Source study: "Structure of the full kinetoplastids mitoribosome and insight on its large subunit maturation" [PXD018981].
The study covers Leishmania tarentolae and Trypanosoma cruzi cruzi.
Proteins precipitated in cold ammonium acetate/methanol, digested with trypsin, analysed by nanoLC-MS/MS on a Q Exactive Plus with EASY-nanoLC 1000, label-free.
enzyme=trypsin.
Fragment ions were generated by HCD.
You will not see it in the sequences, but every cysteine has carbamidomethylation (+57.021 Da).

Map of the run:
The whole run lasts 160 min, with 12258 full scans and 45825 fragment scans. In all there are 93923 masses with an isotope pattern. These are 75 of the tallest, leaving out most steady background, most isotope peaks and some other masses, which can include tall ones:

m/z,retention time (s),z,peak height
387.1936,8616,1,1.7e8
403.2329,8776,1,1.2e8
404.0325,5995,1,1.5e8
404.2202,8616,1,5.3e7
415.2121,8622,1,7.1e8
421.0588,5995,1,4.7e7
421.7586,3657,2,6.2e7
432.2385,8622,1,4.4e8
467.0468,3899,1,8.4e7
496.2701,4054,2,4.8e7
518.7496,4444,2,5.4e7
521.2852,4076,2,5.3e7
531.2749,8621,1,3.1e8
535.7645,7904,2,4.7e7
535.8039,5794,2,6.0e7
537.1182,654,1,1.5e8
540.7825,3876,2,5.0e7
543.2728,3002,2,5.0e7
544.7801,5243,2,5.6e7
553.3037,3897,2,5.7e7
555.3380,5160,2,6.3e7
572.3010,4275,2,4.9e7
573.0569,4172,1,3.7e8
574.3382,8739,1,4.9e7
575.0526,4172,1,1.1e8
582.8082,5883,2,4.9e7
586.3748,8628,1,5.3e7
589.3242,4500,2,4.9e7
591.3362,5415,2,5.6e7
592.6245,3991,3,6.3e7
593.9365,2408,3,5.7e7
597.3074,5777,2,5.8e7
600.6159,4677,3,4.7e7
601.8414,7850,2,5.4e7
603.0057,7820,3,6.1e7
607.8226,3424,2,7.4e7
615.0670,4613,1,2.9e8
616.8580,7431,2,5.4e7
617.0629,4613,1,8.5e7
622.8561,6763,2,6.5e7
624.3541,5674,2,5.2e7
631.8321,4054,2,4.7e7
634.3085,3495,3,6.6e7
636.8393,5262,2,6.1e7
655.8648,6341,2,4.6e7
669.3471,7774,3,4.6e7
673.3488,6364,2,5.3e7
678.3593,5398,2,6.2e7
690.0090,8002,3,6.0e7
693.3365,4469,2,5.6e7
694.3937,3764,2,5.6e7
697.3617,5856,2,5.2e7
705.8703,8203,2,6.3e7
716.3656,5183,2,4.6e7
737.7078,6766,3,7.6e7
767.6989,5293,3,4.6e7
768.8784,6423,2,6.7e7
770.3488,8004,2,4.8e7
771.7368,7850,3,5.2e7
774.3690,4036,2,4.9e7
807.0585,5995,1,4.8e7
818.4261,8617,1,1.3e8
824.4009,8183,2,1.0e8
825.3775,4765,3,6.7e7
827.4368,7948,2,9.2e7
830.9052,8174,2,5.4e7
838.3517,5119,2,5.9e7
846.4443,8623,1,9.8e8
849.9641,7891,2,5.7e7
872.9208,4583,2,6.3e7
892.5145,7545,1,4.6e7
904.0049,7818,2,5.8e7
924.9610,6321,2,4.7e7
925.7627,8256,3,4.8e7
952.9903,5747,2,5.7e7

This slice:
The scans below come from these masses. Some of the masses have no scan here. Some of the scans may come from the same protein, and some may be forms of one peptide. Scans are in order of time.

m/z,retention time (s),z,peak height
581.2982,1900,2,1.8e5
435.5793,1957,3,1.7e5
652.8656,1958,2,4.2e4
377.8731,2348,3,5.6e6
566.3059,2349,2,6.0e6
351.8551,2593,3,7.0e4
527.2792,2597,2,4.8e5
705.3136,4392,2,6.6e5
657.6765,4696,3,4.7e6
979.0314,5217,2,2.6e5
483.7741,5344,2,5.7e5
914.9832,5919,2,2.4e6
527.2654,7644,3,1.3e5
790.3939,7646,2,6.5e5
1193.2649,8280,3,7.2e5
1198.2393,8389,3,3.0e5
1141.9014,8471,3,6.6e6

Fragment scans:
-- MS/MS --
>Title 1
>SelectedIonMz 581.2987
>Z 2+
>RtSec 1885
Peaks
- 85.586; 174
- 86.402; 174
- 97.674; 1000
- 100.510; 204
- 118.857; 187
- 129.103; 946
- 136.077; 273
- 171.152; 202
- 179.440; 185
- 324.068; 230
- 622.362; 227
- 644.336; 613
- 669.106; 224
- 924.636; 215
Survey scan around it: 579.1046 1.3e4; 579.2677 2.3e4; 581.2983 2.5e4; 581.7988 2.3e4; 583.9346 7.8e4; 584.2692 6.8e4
Top candidate: KCRQAQQSR [possible]
Source protein: Uncharacterized protein (LtaPh_2605700, A0A640KJC7), if the peptide is right
Fragment assignments: b5 = 644.336

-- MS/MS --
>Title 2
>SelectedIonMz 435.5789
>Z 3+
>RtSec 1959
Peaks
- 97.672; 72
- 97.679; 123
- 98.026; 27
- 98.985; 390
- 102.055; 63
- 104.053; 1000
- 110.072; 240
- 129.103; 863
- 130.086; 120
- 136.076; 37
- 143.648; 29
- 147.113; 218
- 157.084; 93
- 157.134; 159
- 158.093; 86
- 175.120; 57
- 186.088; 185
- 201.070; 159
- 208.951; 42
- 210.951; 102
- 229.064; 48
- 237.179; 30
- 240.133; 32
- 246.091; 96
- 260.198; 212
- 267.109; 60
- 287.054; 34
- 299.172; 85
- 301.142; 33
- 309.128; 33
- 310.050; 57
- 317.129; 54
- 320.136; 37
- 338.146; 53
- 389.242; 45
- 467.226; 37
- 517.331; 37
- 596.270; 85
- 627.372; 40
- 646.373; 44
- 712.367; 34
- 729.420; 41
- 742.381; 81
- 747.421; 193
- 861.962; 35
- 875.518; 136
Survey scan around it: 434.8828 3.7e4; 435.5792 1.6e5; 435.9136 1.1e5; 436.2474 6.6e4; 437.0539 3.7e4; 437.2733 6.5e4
Top candidate: MNAIKTEKEIK [confident]
Source protein: ATPase alpha subunit (LtaPh_0505031, A0A640K8A1)
Fragment assignments: immonium E = 102.055, immonium M = 104.053, y1-H2O = 129.103, y1-NH3 = 130.086, y1 = 147.113, b2-NH3 = 229.064, b2 = 246.091, y2 = 260.198, int(NAI) = 299.172, b3 = 317.129, y3 = 389.242, y4 = 517.331, y5 = 646.373, y6-H2O = 729.420, y6 = 747.421, y7 = 875.518

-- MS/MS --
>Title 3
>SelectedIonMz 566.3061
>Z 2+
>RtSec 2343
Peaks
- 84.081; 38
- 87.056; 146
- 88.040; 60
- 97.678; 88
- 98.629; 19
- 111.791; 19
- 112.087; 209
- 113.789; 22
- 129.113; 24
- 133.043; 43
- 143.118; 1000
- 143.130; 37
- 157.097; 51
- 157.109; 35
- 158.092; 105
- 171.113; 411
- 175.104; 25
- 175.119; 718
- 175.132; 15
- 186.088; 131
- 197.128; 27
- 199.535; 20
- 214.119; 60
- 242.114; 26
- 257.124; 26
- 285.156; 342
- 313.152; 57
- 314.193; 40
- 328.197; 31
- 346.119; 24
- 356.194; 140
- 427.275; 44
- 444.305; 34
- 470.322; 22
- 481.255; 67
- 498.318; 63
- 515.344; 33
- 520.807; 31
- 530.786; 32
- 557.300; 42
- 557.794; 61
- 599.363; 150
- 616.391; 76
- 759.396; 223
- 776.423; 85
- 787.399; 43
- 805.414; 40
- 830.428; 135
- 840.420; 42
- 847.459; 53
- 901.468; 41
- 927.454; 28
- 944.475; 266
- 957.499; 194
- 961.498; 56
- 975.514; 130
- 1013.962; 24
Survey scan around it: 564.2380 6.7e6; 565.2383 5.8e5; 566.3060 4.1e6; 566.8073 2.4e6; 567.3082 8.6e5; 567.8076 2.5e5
Top candidate: AVNACTALRR [confident]
Source protein: Rhodanese domain-containing protein (LtaPh_0400500, A0A640K8H9)
Fragment assignments: immonium N = 87.056, immonium R-NH3 = 112.087, immonium R = 129.113, immonium C(cam) = 133.043, a2 = 143.118, y1-H2O = 157.109, y1-NH3 = 158.092, b2 = 171.113, y1 = 175.119, int(NA) = 186.088, int(VN) = 214.119, b3 = 285.156, y2-NH3 = 314.193, a4 = 328.197, int(NAC) = 346.119, b4 = 356.194, y3-NH3 = 427.275, y3 = 444.305, y8++ = 481.255, y4-NH3 = 498.318, y4 = 515.344, y9++ = 530.786, p-H2O++ = 557.300, p-NH3++ = 557.794, y5-NH3 = 599.363, y5 = 616.391, y6-NH3 = 759.396, y6 = 776.423, y7-NH3 = 830.428, y7 = 847.459, y8-NH3 = 944.475, b9 = 957.499, y8 = 961.498

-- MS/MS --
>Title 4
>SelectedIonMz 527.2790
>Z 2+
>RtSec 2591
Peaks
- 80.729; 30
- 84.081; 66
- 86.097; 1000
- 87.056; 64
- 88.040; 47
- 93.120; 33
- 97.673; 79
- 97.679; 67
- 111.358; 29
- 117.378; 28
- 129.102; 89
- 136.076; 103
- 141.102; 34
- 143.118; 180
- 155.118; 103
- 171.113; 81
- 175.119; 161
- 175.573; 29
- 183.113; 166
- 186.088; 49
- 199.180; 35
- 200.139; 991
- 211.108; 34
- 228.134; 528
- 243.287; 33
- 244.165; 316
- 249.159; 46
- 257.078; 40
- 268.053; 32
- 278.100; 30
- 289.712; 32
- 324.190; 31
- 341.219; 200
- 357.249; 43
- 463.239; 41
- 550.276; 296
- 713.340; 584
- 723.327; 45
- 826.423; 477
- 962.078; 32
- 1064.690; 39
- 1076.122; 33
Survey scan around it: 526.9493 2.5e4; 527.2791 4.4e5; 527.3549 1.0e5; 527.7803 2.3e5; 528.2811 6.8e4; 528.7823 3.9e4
Top candidate: NLLYSCKR [confident]
Source protein: ATPase alpha subunit (LtaPh_0505031, A0A640K8A1)
Fragment assignments: immonium K-NH3 = 84.081, immonium L/I = 86.097, a1 = 87.056, immonium Y = 136.076, y1 = 175.119, a2 = 200.139, b2-NH3 = 211.108, b2 = 228.134, b3-NH3 = 324.190, b3 = 341.219, y4 = 550.276, y5 = 713.340, y6 = 826.423

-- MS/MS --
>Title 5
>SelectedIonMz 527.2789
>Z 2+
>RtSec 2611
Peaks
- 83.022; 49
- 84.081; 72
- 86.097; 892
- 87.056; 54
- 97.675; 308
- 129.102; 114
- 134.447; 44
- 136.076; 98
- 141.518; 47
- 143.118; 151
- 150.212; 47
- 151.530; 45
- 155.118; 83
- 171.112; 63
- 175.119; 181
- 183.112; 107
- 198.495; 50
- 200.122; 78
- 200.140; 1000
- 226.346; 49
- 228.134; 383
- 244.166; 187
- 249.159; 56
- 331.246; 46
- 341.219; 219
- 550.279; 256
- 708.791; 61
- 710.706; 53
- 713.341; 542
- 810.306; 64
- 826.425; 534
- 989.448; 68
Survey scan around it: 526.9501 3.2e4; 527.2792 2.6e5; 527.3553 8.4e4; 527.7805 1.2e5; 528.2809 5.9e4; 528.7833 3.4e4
The same precursor as scan 4 and at about the same time. Shared peaks include scan 4's b2, b3, y1, y4, y5 and y6.
Top candidate: NLLYSCKR [confident]
Source protein: ATPase alpha subunit (LtaPh_0505031, A0A640K8A1)
Fragment assignments: immonium K-NH3 = 84.081, immonium L/I = 86.097, a1 = 87.056, immonium Y = 136.076, y1 = 175.119, a2 = 200.140, b2 = 228.134, b3 = 341.219, y4 = 550.279, y5 = 713.341, y6 = 826.425

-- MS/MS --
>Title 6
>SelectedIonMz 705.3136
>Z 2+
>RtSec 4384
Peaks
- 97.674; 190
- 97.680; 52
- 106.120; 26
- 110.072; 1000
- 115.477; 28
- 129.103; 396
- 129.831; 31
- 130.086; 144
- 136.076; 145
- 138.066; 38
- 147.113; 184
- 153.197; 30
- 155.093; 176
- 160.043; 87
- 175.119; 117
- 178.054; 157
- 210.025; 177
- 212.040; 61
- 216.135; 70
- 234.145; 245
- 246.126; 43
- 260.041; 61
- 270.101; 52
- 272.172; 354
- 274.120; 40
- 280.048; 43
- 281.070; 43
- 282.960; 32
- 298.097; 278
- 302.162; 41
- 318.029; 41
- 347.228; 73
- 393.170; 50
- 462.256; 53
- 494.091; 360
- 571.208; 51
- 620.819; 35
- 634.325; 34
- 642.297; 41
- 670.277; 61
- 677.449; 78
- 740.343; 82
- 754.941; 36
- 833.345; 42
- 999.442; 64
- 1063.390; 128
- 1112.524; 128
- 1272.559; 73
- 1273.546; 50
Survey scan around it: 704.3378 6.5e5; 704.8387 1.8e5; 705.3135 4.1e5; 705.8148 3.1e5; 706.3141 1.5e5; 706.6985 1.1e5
Top candidate: HCLCVYDDLSK [confident]
Source protein: ATPase alpha subunit (LtaPh_0505031, A0A640K8A1)
Fragment assignments: immonium H = 110.072, y1-H2O = 129.103, y1-NH3 = 130.086, immonium Y = 136.076, y1 = 147.113, y2-H2O = 216.135, y2 = 234.145, int(CL-CO) = 246.126, a2 = 270.101, int(CL) = 274.120, b2 = 298.097, y3 = 347.228, b3-H2O = 393.170, y4 = 462.256, b4 = 571.208, b5 = 670.277, y6 = 740.343, b6 = 833.345, y8 = 999.442, b8 = 1063.390, y9 = 1112.524, y10 = 1272.559

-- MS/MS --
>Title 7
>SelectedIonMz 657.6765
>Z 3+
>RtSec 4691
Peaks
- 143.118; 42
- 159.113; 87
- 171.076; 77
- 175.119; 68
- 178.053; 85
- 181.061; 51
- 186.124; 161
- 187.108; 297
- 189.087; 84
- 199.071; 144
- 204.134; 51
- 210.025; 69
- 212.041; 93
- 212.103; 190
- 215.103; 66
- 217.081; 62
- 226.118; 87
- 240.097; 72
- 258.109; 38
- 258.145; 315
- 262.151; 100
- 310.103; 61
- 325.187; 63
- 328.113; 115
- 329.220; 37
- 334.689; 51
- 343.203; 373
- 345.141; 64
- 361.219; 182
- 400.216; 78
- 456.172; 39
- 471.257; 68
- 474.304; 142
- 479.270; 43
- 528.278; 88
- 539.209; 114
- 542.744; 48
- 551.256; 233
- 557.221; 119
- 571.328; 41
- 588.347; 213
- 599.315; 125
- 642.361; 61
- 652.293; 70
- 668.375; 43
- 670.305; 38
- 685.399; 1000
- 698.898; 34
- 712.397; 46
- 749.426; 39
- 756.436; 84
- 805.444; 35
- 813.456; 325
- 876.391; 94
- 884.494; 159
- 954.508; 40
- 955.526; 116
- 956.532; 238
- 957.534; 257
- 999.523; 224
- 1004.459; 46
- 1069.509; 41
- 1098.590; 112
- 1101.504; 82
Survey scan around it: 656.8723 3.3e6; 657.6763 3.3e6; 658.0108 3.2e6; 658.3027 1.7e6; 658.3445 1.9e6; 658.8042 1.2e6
Top candidate: ESEQTLGKVDAGAPNIVSR [confident]
Source protein: ATPase alpha subunit (LtaPh_0505031, A0A640K8A1)
Fragment assignments: int(VS-CO) = 159.113, y1 = 175.119, int(GK) = 186.124, int(VS) = 187.108, a2 = 189.087, b2-H2O = 199.071, int(PN) = 212.103, int(VD) = 215.103, b2 = 217.081, int(GAP) = 226.118, int(EQ-H2O) = 240.097, int(EQ) = 258.109, y2 = 262.151, int(PNI) = 325.187, b3-H2O = 328.113, y6-NH3++ = 334.689, y6++ = 343.203, int(SEQ) = 345.141, y3 = 361.219, int(QTLG) = 400.216, b4-H2O = 456.172, y4 = 474.304, b5-H2O = 557.221, y5 = 588.347, y13++ = 642.361, y6-NH3 = 668.375, b6-H2O = 670.305, y6 = 685.399, y14++ = 698.898, y15++ = 749.426, y7 = 756.436, y8 = 813.456, y9 = 884.494, y10 = 999.523, b10-H2O = 1069.509, y11 = 1098.590

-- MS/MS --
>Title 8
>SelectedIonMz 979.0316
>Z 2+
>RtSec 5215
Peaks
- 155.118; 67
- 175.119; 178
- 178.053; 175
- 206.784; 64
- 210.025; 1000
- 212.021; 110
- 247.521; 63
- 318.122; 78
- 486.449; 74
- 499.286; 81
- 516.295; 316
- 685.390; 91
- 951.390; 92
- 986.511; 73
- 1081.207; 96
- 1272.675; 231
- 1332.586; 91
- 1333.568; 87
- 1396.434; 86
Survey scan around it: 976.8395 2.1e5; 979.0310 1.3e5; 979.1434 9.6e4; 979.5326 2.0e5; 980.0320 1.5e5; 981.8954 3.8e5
Top candidate: KLAADSVGGSQVQTVPMIR [possible]
Source protein: ATPase alpha subunit (LtaPh_0505031, A0A640K8A1), if the peptide is right
Fragment assignments: y1 = 175.119, b5 = 499.286, y4 = 516.295, b7 = 685.390, y12 = 1272.675

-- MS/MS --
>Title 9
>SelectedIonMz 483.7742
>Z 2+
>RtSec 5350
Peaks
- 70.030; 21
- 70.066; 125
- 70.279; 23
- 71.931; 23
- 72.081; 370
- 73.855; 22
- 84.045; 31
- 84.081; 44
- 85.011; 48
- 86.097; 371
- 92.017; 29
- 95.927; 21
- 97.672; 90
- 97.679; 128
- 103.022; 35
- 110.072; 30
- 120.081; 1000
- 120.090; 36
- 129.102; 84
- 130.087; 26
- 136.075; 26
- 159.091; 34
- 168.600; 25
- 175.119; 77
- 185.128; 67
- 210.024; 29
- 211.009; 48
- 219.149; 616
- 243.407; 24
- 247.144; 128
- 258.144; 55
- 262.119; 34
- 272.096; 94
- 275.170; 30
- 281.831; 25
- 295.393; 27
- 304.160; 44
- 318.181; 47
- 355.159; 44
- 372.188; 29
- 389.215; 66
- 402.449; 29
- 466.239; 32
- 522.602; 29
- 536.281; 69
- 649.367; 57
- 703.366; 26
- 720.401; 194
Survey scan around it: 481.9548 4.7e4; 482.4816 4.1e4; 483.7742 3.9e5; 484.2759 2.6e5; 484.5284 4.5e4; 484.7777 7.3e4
Top candidate: FVALFNQK [confident]
Source protein: ATPase alpha subunit (LtaPh_0505031, A0A640K8A1)
Fragment assignments: immonium V = 72.081, immonium Q-NH3 = 84.045, immonium K-NH3 = 84.081, immonium L/I = 86.097, immonium F = 120.081, y1-H2O = 129.102, y1-NH3 = 130.087, int(AL) = 185.128, a2 = 219.149, b2 = 247.144, y2-NH3 = 258.144, int(FN) = 262.119, y2 = 275.170, b3 = 318.181, y3-NH3 = 372.188, y3 = 389.215, y4 = 536.281, y5 = 649.367, y6 = 720.401

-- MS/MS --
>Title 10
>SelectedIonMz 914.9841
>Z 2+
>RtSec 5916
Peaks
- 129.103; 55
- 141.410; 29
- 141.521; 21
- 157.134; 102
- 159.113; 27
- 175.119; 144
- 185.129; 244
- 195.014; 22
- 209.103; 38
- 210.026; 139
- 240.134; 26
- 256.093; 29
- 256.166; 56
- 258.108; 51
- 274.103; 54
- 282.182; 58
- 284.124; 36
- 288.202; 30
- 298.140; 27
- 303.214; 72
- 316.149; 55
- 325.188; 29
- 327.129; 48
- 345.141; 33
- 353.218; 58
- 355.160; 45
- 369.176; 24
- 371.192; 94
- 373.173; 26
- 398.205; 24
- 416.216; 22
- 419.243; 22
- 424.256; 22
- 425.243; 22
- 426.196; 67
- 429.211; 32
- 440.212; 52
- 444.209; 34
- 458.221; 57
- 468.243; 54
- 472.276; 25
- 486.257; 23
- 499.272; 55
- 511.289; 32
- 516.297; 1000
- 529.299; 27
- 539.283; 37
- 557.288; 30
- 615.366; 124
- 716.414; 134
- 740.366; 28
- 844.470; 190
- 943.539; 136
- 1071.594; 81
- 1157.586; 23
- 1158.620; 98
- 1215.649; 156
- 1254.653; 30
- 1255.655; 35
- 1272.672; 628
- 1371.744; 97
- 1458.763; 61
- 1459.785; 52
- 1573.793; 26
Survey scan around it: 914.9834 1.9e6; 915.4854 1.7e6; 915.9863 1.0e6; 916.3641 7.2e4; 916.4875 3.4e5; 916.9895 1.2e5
Top candidate: LAADSVGGSQVQTVPMIR [confident]
Source protein: ATPase alpha subunit (LtaPh_0505031, A0A640K8A1)
Fragment assignments: a2 = 157.134, y1 = 175.119, b2 = 185.129, int(ADS-H2O) = 256.093, b3 = 256.166, int(AAD) = 258.108, int(ADS) = 274.103, y2 = 288.202, int(AADS) = 345.141, b4 = 371.192, int(ADSV) = 373.173, y3 = 419.243, b5-H2O = 440.212, b5 = 458.221, y4-NH3 = 499.272, y4 = 516.297, a6 = 529.299, b6-H2O = 539.283, b6 = 557.288, y5 = 615.366, y6 = 716.414, y7 = 844.470, y8 = 943.539, y9 = 1071.594, y10 = 1158.620, y11 = 1215.649, y12-H2O = 1254.653, y12-NH3 = 1255.655, y12 = 1272.672, y13 = 1371.744, y14 = 1458.763, y15 = 1573.793

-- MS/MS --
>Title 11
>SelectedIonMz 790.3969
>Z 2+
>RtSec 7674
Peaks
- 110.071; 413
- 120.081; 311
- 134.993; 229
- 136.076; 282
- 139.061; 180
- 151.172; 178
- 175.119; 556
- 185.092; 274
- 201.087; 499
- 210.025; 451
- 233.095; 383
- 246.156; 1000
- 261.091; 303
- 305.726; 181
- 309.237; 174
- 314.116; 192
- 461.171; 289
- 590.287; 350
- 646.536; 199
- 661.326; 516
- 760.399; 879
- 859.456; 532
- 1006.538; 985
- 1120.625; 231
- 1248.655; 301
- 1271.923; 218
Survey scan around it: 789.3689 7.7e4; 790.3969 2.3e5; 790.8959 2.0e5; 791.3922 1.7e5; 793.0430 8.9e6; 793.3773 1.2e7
Top candidate: EMAEIFVVASEAQR [confident]
Source protein: Rhodanese domain-containing protein (LtaPh_0400500, A0A640K8H9)
Fragment assignments: immonium F = 120.081, y1 = 175.119, int(AE) = 201.087, a2 = 233.095, b2 = 261.091, b3-H2O = 314.116, b4 = 461.171, y5 = 590.287, y6 = 661.326, y7 = 760.399, y8 = 859.456, y9 = 1006.538, y11 = 1248.655

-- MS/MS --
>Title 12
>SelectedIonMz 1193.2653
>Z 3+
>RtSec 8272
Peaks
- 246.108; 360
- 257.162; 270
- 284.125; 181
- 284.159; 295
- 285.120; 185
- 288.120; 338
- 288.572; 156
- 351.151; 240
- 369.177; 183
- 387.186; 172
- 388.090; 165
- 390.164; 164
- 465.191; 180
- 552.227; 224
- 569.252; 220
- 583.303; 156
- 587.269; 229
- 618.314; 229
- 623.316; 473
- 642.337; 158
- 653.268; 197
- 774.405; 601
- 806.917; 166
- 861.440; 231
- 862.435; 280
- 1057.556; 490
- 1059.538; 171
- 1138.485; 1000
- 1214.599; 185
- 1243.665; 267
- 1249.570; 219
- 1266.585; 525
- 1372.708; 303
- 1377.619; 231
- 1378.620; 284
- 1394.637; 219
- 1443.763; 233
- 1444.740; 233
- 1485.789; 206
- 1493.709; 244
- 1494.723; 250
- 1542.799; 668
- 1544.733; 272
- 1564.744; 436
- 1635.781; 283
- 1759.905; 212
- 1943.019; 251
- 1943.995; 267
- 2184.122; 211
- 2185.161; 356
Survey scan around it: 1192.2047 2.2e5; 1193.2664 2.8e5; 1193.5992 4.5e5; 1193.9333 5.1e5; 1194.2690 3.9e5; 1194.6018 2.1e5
Top candidate: RWGFAGVSPVSVEAVSEAIAAVQKPADTTTSNSTGS [confident]
Source protein: Rhodanese domain-containing protein (LtaPh_0400500, A0A640K8H9)
Fragment assignments: y3-H2O = 246.108, int(QK) = 257.162, int(PAD) = 284.125, int(VSP) = 284.159, int(SEA) = 288.120, y4 = 351.151, int(SVEA) = 387.186, int(TSNS) = 390.164, y5 = 465.191, y6 = 552.227, int(PADTTT) = 587.269, b5 = 618.314, y7 = 653.268, b7 = 774.405, b16-NH3++ = 806.917, b8 = 861.440, b10 = 1057.556, y12 = 1138.485, b12 = 1243.665, y13-NH3 = 1249.570, y13 = 1266.585, b13 = 1372.708, y14-NH3 = 1377.619, y14-NH3 isotope = 1378.620, y14 = 1394.637, y15 = 1493.709, y15 isotope = 1494.723, b15 = 1542.799, y16 = 1564.744, y17 = 1635.781, b19 = 1943.019, b22 = 2184.122

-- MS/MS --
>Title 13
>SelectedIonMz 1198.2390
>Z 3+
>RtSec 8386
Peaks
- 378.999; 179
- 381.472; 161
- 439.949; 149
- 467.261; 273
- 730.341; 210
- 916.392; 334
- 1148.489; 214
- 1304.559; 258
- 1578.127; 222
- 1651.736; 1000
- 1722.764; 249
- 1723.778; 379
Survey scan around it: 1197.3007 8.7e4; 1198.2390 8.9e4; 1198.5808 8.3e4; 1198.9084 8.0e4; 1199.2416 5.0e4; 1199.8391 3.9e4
Top candidate: YTTVM[Oxidation]AATAAEPAGLQYLAPYSGVTMGEYFMNR at M+2 [possible]
Source protein: ATPase alpha subunit (LtaPh_0505031, A0A640K8A1), if the peptide is right
Fragment assignments: int(PAGLQ) = 467.261, y5 = 730.341, y7 = 916.392, y9 = 1148.489, y11 = 1304.559, y14 = 1651.736, y15 = 1722.764, y15 isotope = 1723.778

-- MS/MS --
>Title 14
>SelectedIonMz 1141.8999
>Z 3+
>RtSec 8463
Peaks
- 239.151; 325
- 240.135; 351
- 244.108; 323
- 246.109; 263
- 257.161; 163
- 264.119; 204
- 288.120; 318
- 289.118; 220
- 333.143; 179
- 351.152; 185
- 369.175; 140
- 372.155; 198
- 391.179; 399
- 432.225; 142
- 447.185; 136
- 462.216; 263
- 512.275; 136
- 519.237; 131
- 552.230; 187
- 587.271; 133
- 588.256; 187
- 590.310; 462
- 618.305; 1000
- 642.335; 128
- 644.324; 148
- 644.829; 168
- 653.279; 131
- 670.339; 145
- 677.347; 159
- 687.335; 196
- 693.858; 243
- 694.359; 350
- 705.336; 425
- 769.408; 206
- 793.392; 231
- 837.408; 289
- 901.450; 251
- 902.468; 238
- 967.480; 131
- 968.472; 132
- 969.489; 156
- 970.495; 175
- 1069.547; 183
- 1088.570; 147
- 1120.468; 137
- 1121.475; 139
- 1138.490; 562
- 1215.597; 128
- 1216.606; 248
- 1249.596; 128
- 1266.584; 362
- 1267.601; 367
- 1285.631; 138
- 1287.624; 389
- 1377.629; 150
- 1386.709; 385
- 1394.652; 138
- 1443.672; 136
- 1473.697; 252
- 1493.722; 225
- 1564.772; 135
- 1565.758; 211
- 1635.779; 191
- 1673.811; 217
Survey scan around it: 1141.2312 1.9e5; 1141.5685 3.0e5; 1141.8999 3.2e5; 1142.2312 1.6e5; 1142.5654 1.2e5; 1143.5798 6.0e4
Top candidate: WGFAGVSPVSVEAVSEAIAAVQKPADTTTSNSTGS at M+2 [confident]
Source protein: Rhodanese domain-containing protein (LtaPh_0400500, A0A640K8H9)
Fragment assignments: b2 = 244.108, y3-H2O = 246.109, int(QK) = 257.161, y3 = 264.119, int(SEA) = 288.120, y4-H2O = 333.143, y4 = 351.152, b3 = 391.179, y5-H2O = 447.185, b4 = 462.216, int(PVSVE) = 512.275, b5 = 519.237, y6 = 552.230, int(PADTTT) = 587.271, a6 = 590.310, b6 = 618.305, y7 = 653.279, a7 = 677.347, b7-H2O = 687.335, b7 = 705.336, b9 = 901.450, b10-H2O = 970.495, b11-H2O = 1069.547, y12-H2O = 1120.468, y12-NH3 = 1121.475, y12 = 1138.490, b12 = 1216.606, y13 = 1266.584, b13 = 1287.624, y14-NH3 = 1377.629, b14 = 1386.709, y14 = 1394.652, y15 = 1493.722, y16 = 1564.772, y17 = 1635.779, b17 = 1673.811

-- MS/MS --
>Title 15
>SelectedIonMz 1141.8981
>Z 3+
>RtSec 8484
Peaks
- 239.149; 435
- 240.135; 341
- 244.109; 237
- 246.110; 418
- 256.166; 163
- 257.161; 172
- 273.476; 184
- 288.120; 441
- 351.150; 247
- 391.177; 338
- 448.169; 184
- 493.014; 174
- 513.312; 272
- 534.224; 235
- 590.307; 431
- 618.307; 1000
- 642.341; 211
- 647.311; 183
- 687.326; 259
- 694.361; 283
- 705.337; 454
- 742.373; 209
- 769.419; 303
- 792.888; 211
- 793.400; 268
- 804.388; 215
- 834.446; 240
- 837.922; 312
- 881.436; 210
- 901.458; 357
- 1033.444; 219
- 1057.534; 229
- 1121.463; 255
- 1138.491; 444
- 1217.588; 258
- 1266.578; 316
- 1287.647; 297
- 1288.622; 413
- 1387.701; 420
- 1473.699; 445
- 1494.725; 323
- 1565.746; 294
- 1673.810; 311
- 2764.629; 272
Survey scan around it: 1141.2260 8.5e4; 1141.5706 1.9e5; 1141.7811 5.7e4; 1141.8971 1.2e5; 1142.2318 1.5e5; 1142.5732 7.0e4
Top candidate: WGFAGVSPVSVEAVSEAIAAVQKPADTTTSNSTGS at M+2 [probable]
Source protein: Rhodanese domain-containing protein (LtaPh_0400500, A0A640K8H9)
Fragment assignments: b2 = 244.109, y3-H2O = 246.110, int(AIA) = 256.166, int(QK) = 257.161, int(SEA) = 288.120, y4 = 351.150, b3 = 391.177, y5-NH3 = 448.169, y6-H2O = 534.224, a6 = 590.307, b6 = 618.307, b7-H2O = 687.326, b7 = 705.337, b9 = 901.458, y12-NH3 = 1121.463, y12 = 1138.491, y25++ = 1217.588, y13 = 1266.578, b13 = 1287.647, b17 = 1673.810

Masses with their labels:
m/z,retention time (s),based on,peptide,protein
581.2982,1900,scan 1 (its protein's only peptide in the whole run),KCRQAQQSR (uncertain),"Uncharacterized protein (A0A640KJC7), if the peptide is right (rests on one peptide)"
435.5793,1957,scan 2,MNAIKTEKEIK,ATPase alpha subunit (A0A640K8A1)
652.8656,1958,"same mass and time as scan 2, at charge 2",MNAIKTEKEIK,ATPase alpha subunit (A0A640K8A1)
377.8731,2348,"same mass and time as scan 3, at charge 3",AVNACTALRR,Rhodanese domain-containing protein (A0A640K8H9)
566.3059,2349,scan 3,AVNACTALRR,Rhodanese domain-containing protein (A0A640K8H9)
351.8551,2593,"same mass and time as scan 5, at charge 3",NLLYSCKR,ATPase alpha subunit (A0A640K8A1)
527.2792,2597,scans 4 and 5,NLLYSCKR,ATPase alpha subunit (A0A640K8A1)
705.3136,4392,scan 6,HCLCVYDDLSK,ATPase alpha subunit (A0A640K8A1)
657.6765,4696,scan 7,ESEQTLGKVDAGAPNIVSR,ATPase alpha subunit (A0A640K8A1)
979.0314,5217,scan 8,KLAADSVGGSQVQTVPMIR (uncertain),"ATPase alpha subunit (A0A640K8A1), if the peptide is right"
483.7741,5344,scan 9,FVALFNQK,ATPase alpha subunit (A0A640K8A1)
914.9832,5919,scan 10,LAADSVGGSQVQTVPMIR,ATPase alpha subunit (A0A640K8A1)
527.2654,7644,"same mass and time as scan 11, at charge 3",EMAEIFVVASEAQR,Rhodanese domain-containing protein (A0A640K8H9)
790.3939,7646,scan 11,EMAEIFVVASEAQR,Rhodanese domain-containing protein (A0A640K8H9)
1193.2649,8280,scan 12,RWGFAGVSPVSVEAVSEAIAAVQKPADTTTSNSTGS,Rhodanese domain-containing protein (A0A640K8H9)
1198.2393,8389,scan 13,YTTVM[Oxidation]AATAAEPAGLQYLAPYSGVTMGEYFMNR at M+2 (uncertain),"ATPase alpha subunit (A0A640K8A1), if the peptide is right"
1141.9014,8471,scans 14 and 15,WGFAGVSPVSVEAVSEAIAAVQKPADTTTSNSTGS at M+2,Rhodanese domain-containing protein (A0A640K8H9)

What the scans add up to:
- Scans 2, 4, 5, 6, 7, 9 and 10: 6 peptides of ATPase alpha subunit (LtaPh_0505031, A0A640K8A1). These scans cover residues 148-166, 290-300, 427-444, 448-455, 551-561 and 565-572 of its 574 residues. Scans 8 and 13 may belong here too.
- Scans 3, 11, 12, 14 and 15: 4 peptides of Rhodanese domain-containing protein (LtaPh_0400500, A0A640K8H9). These scans cover residues 186-244 of its 244 residues.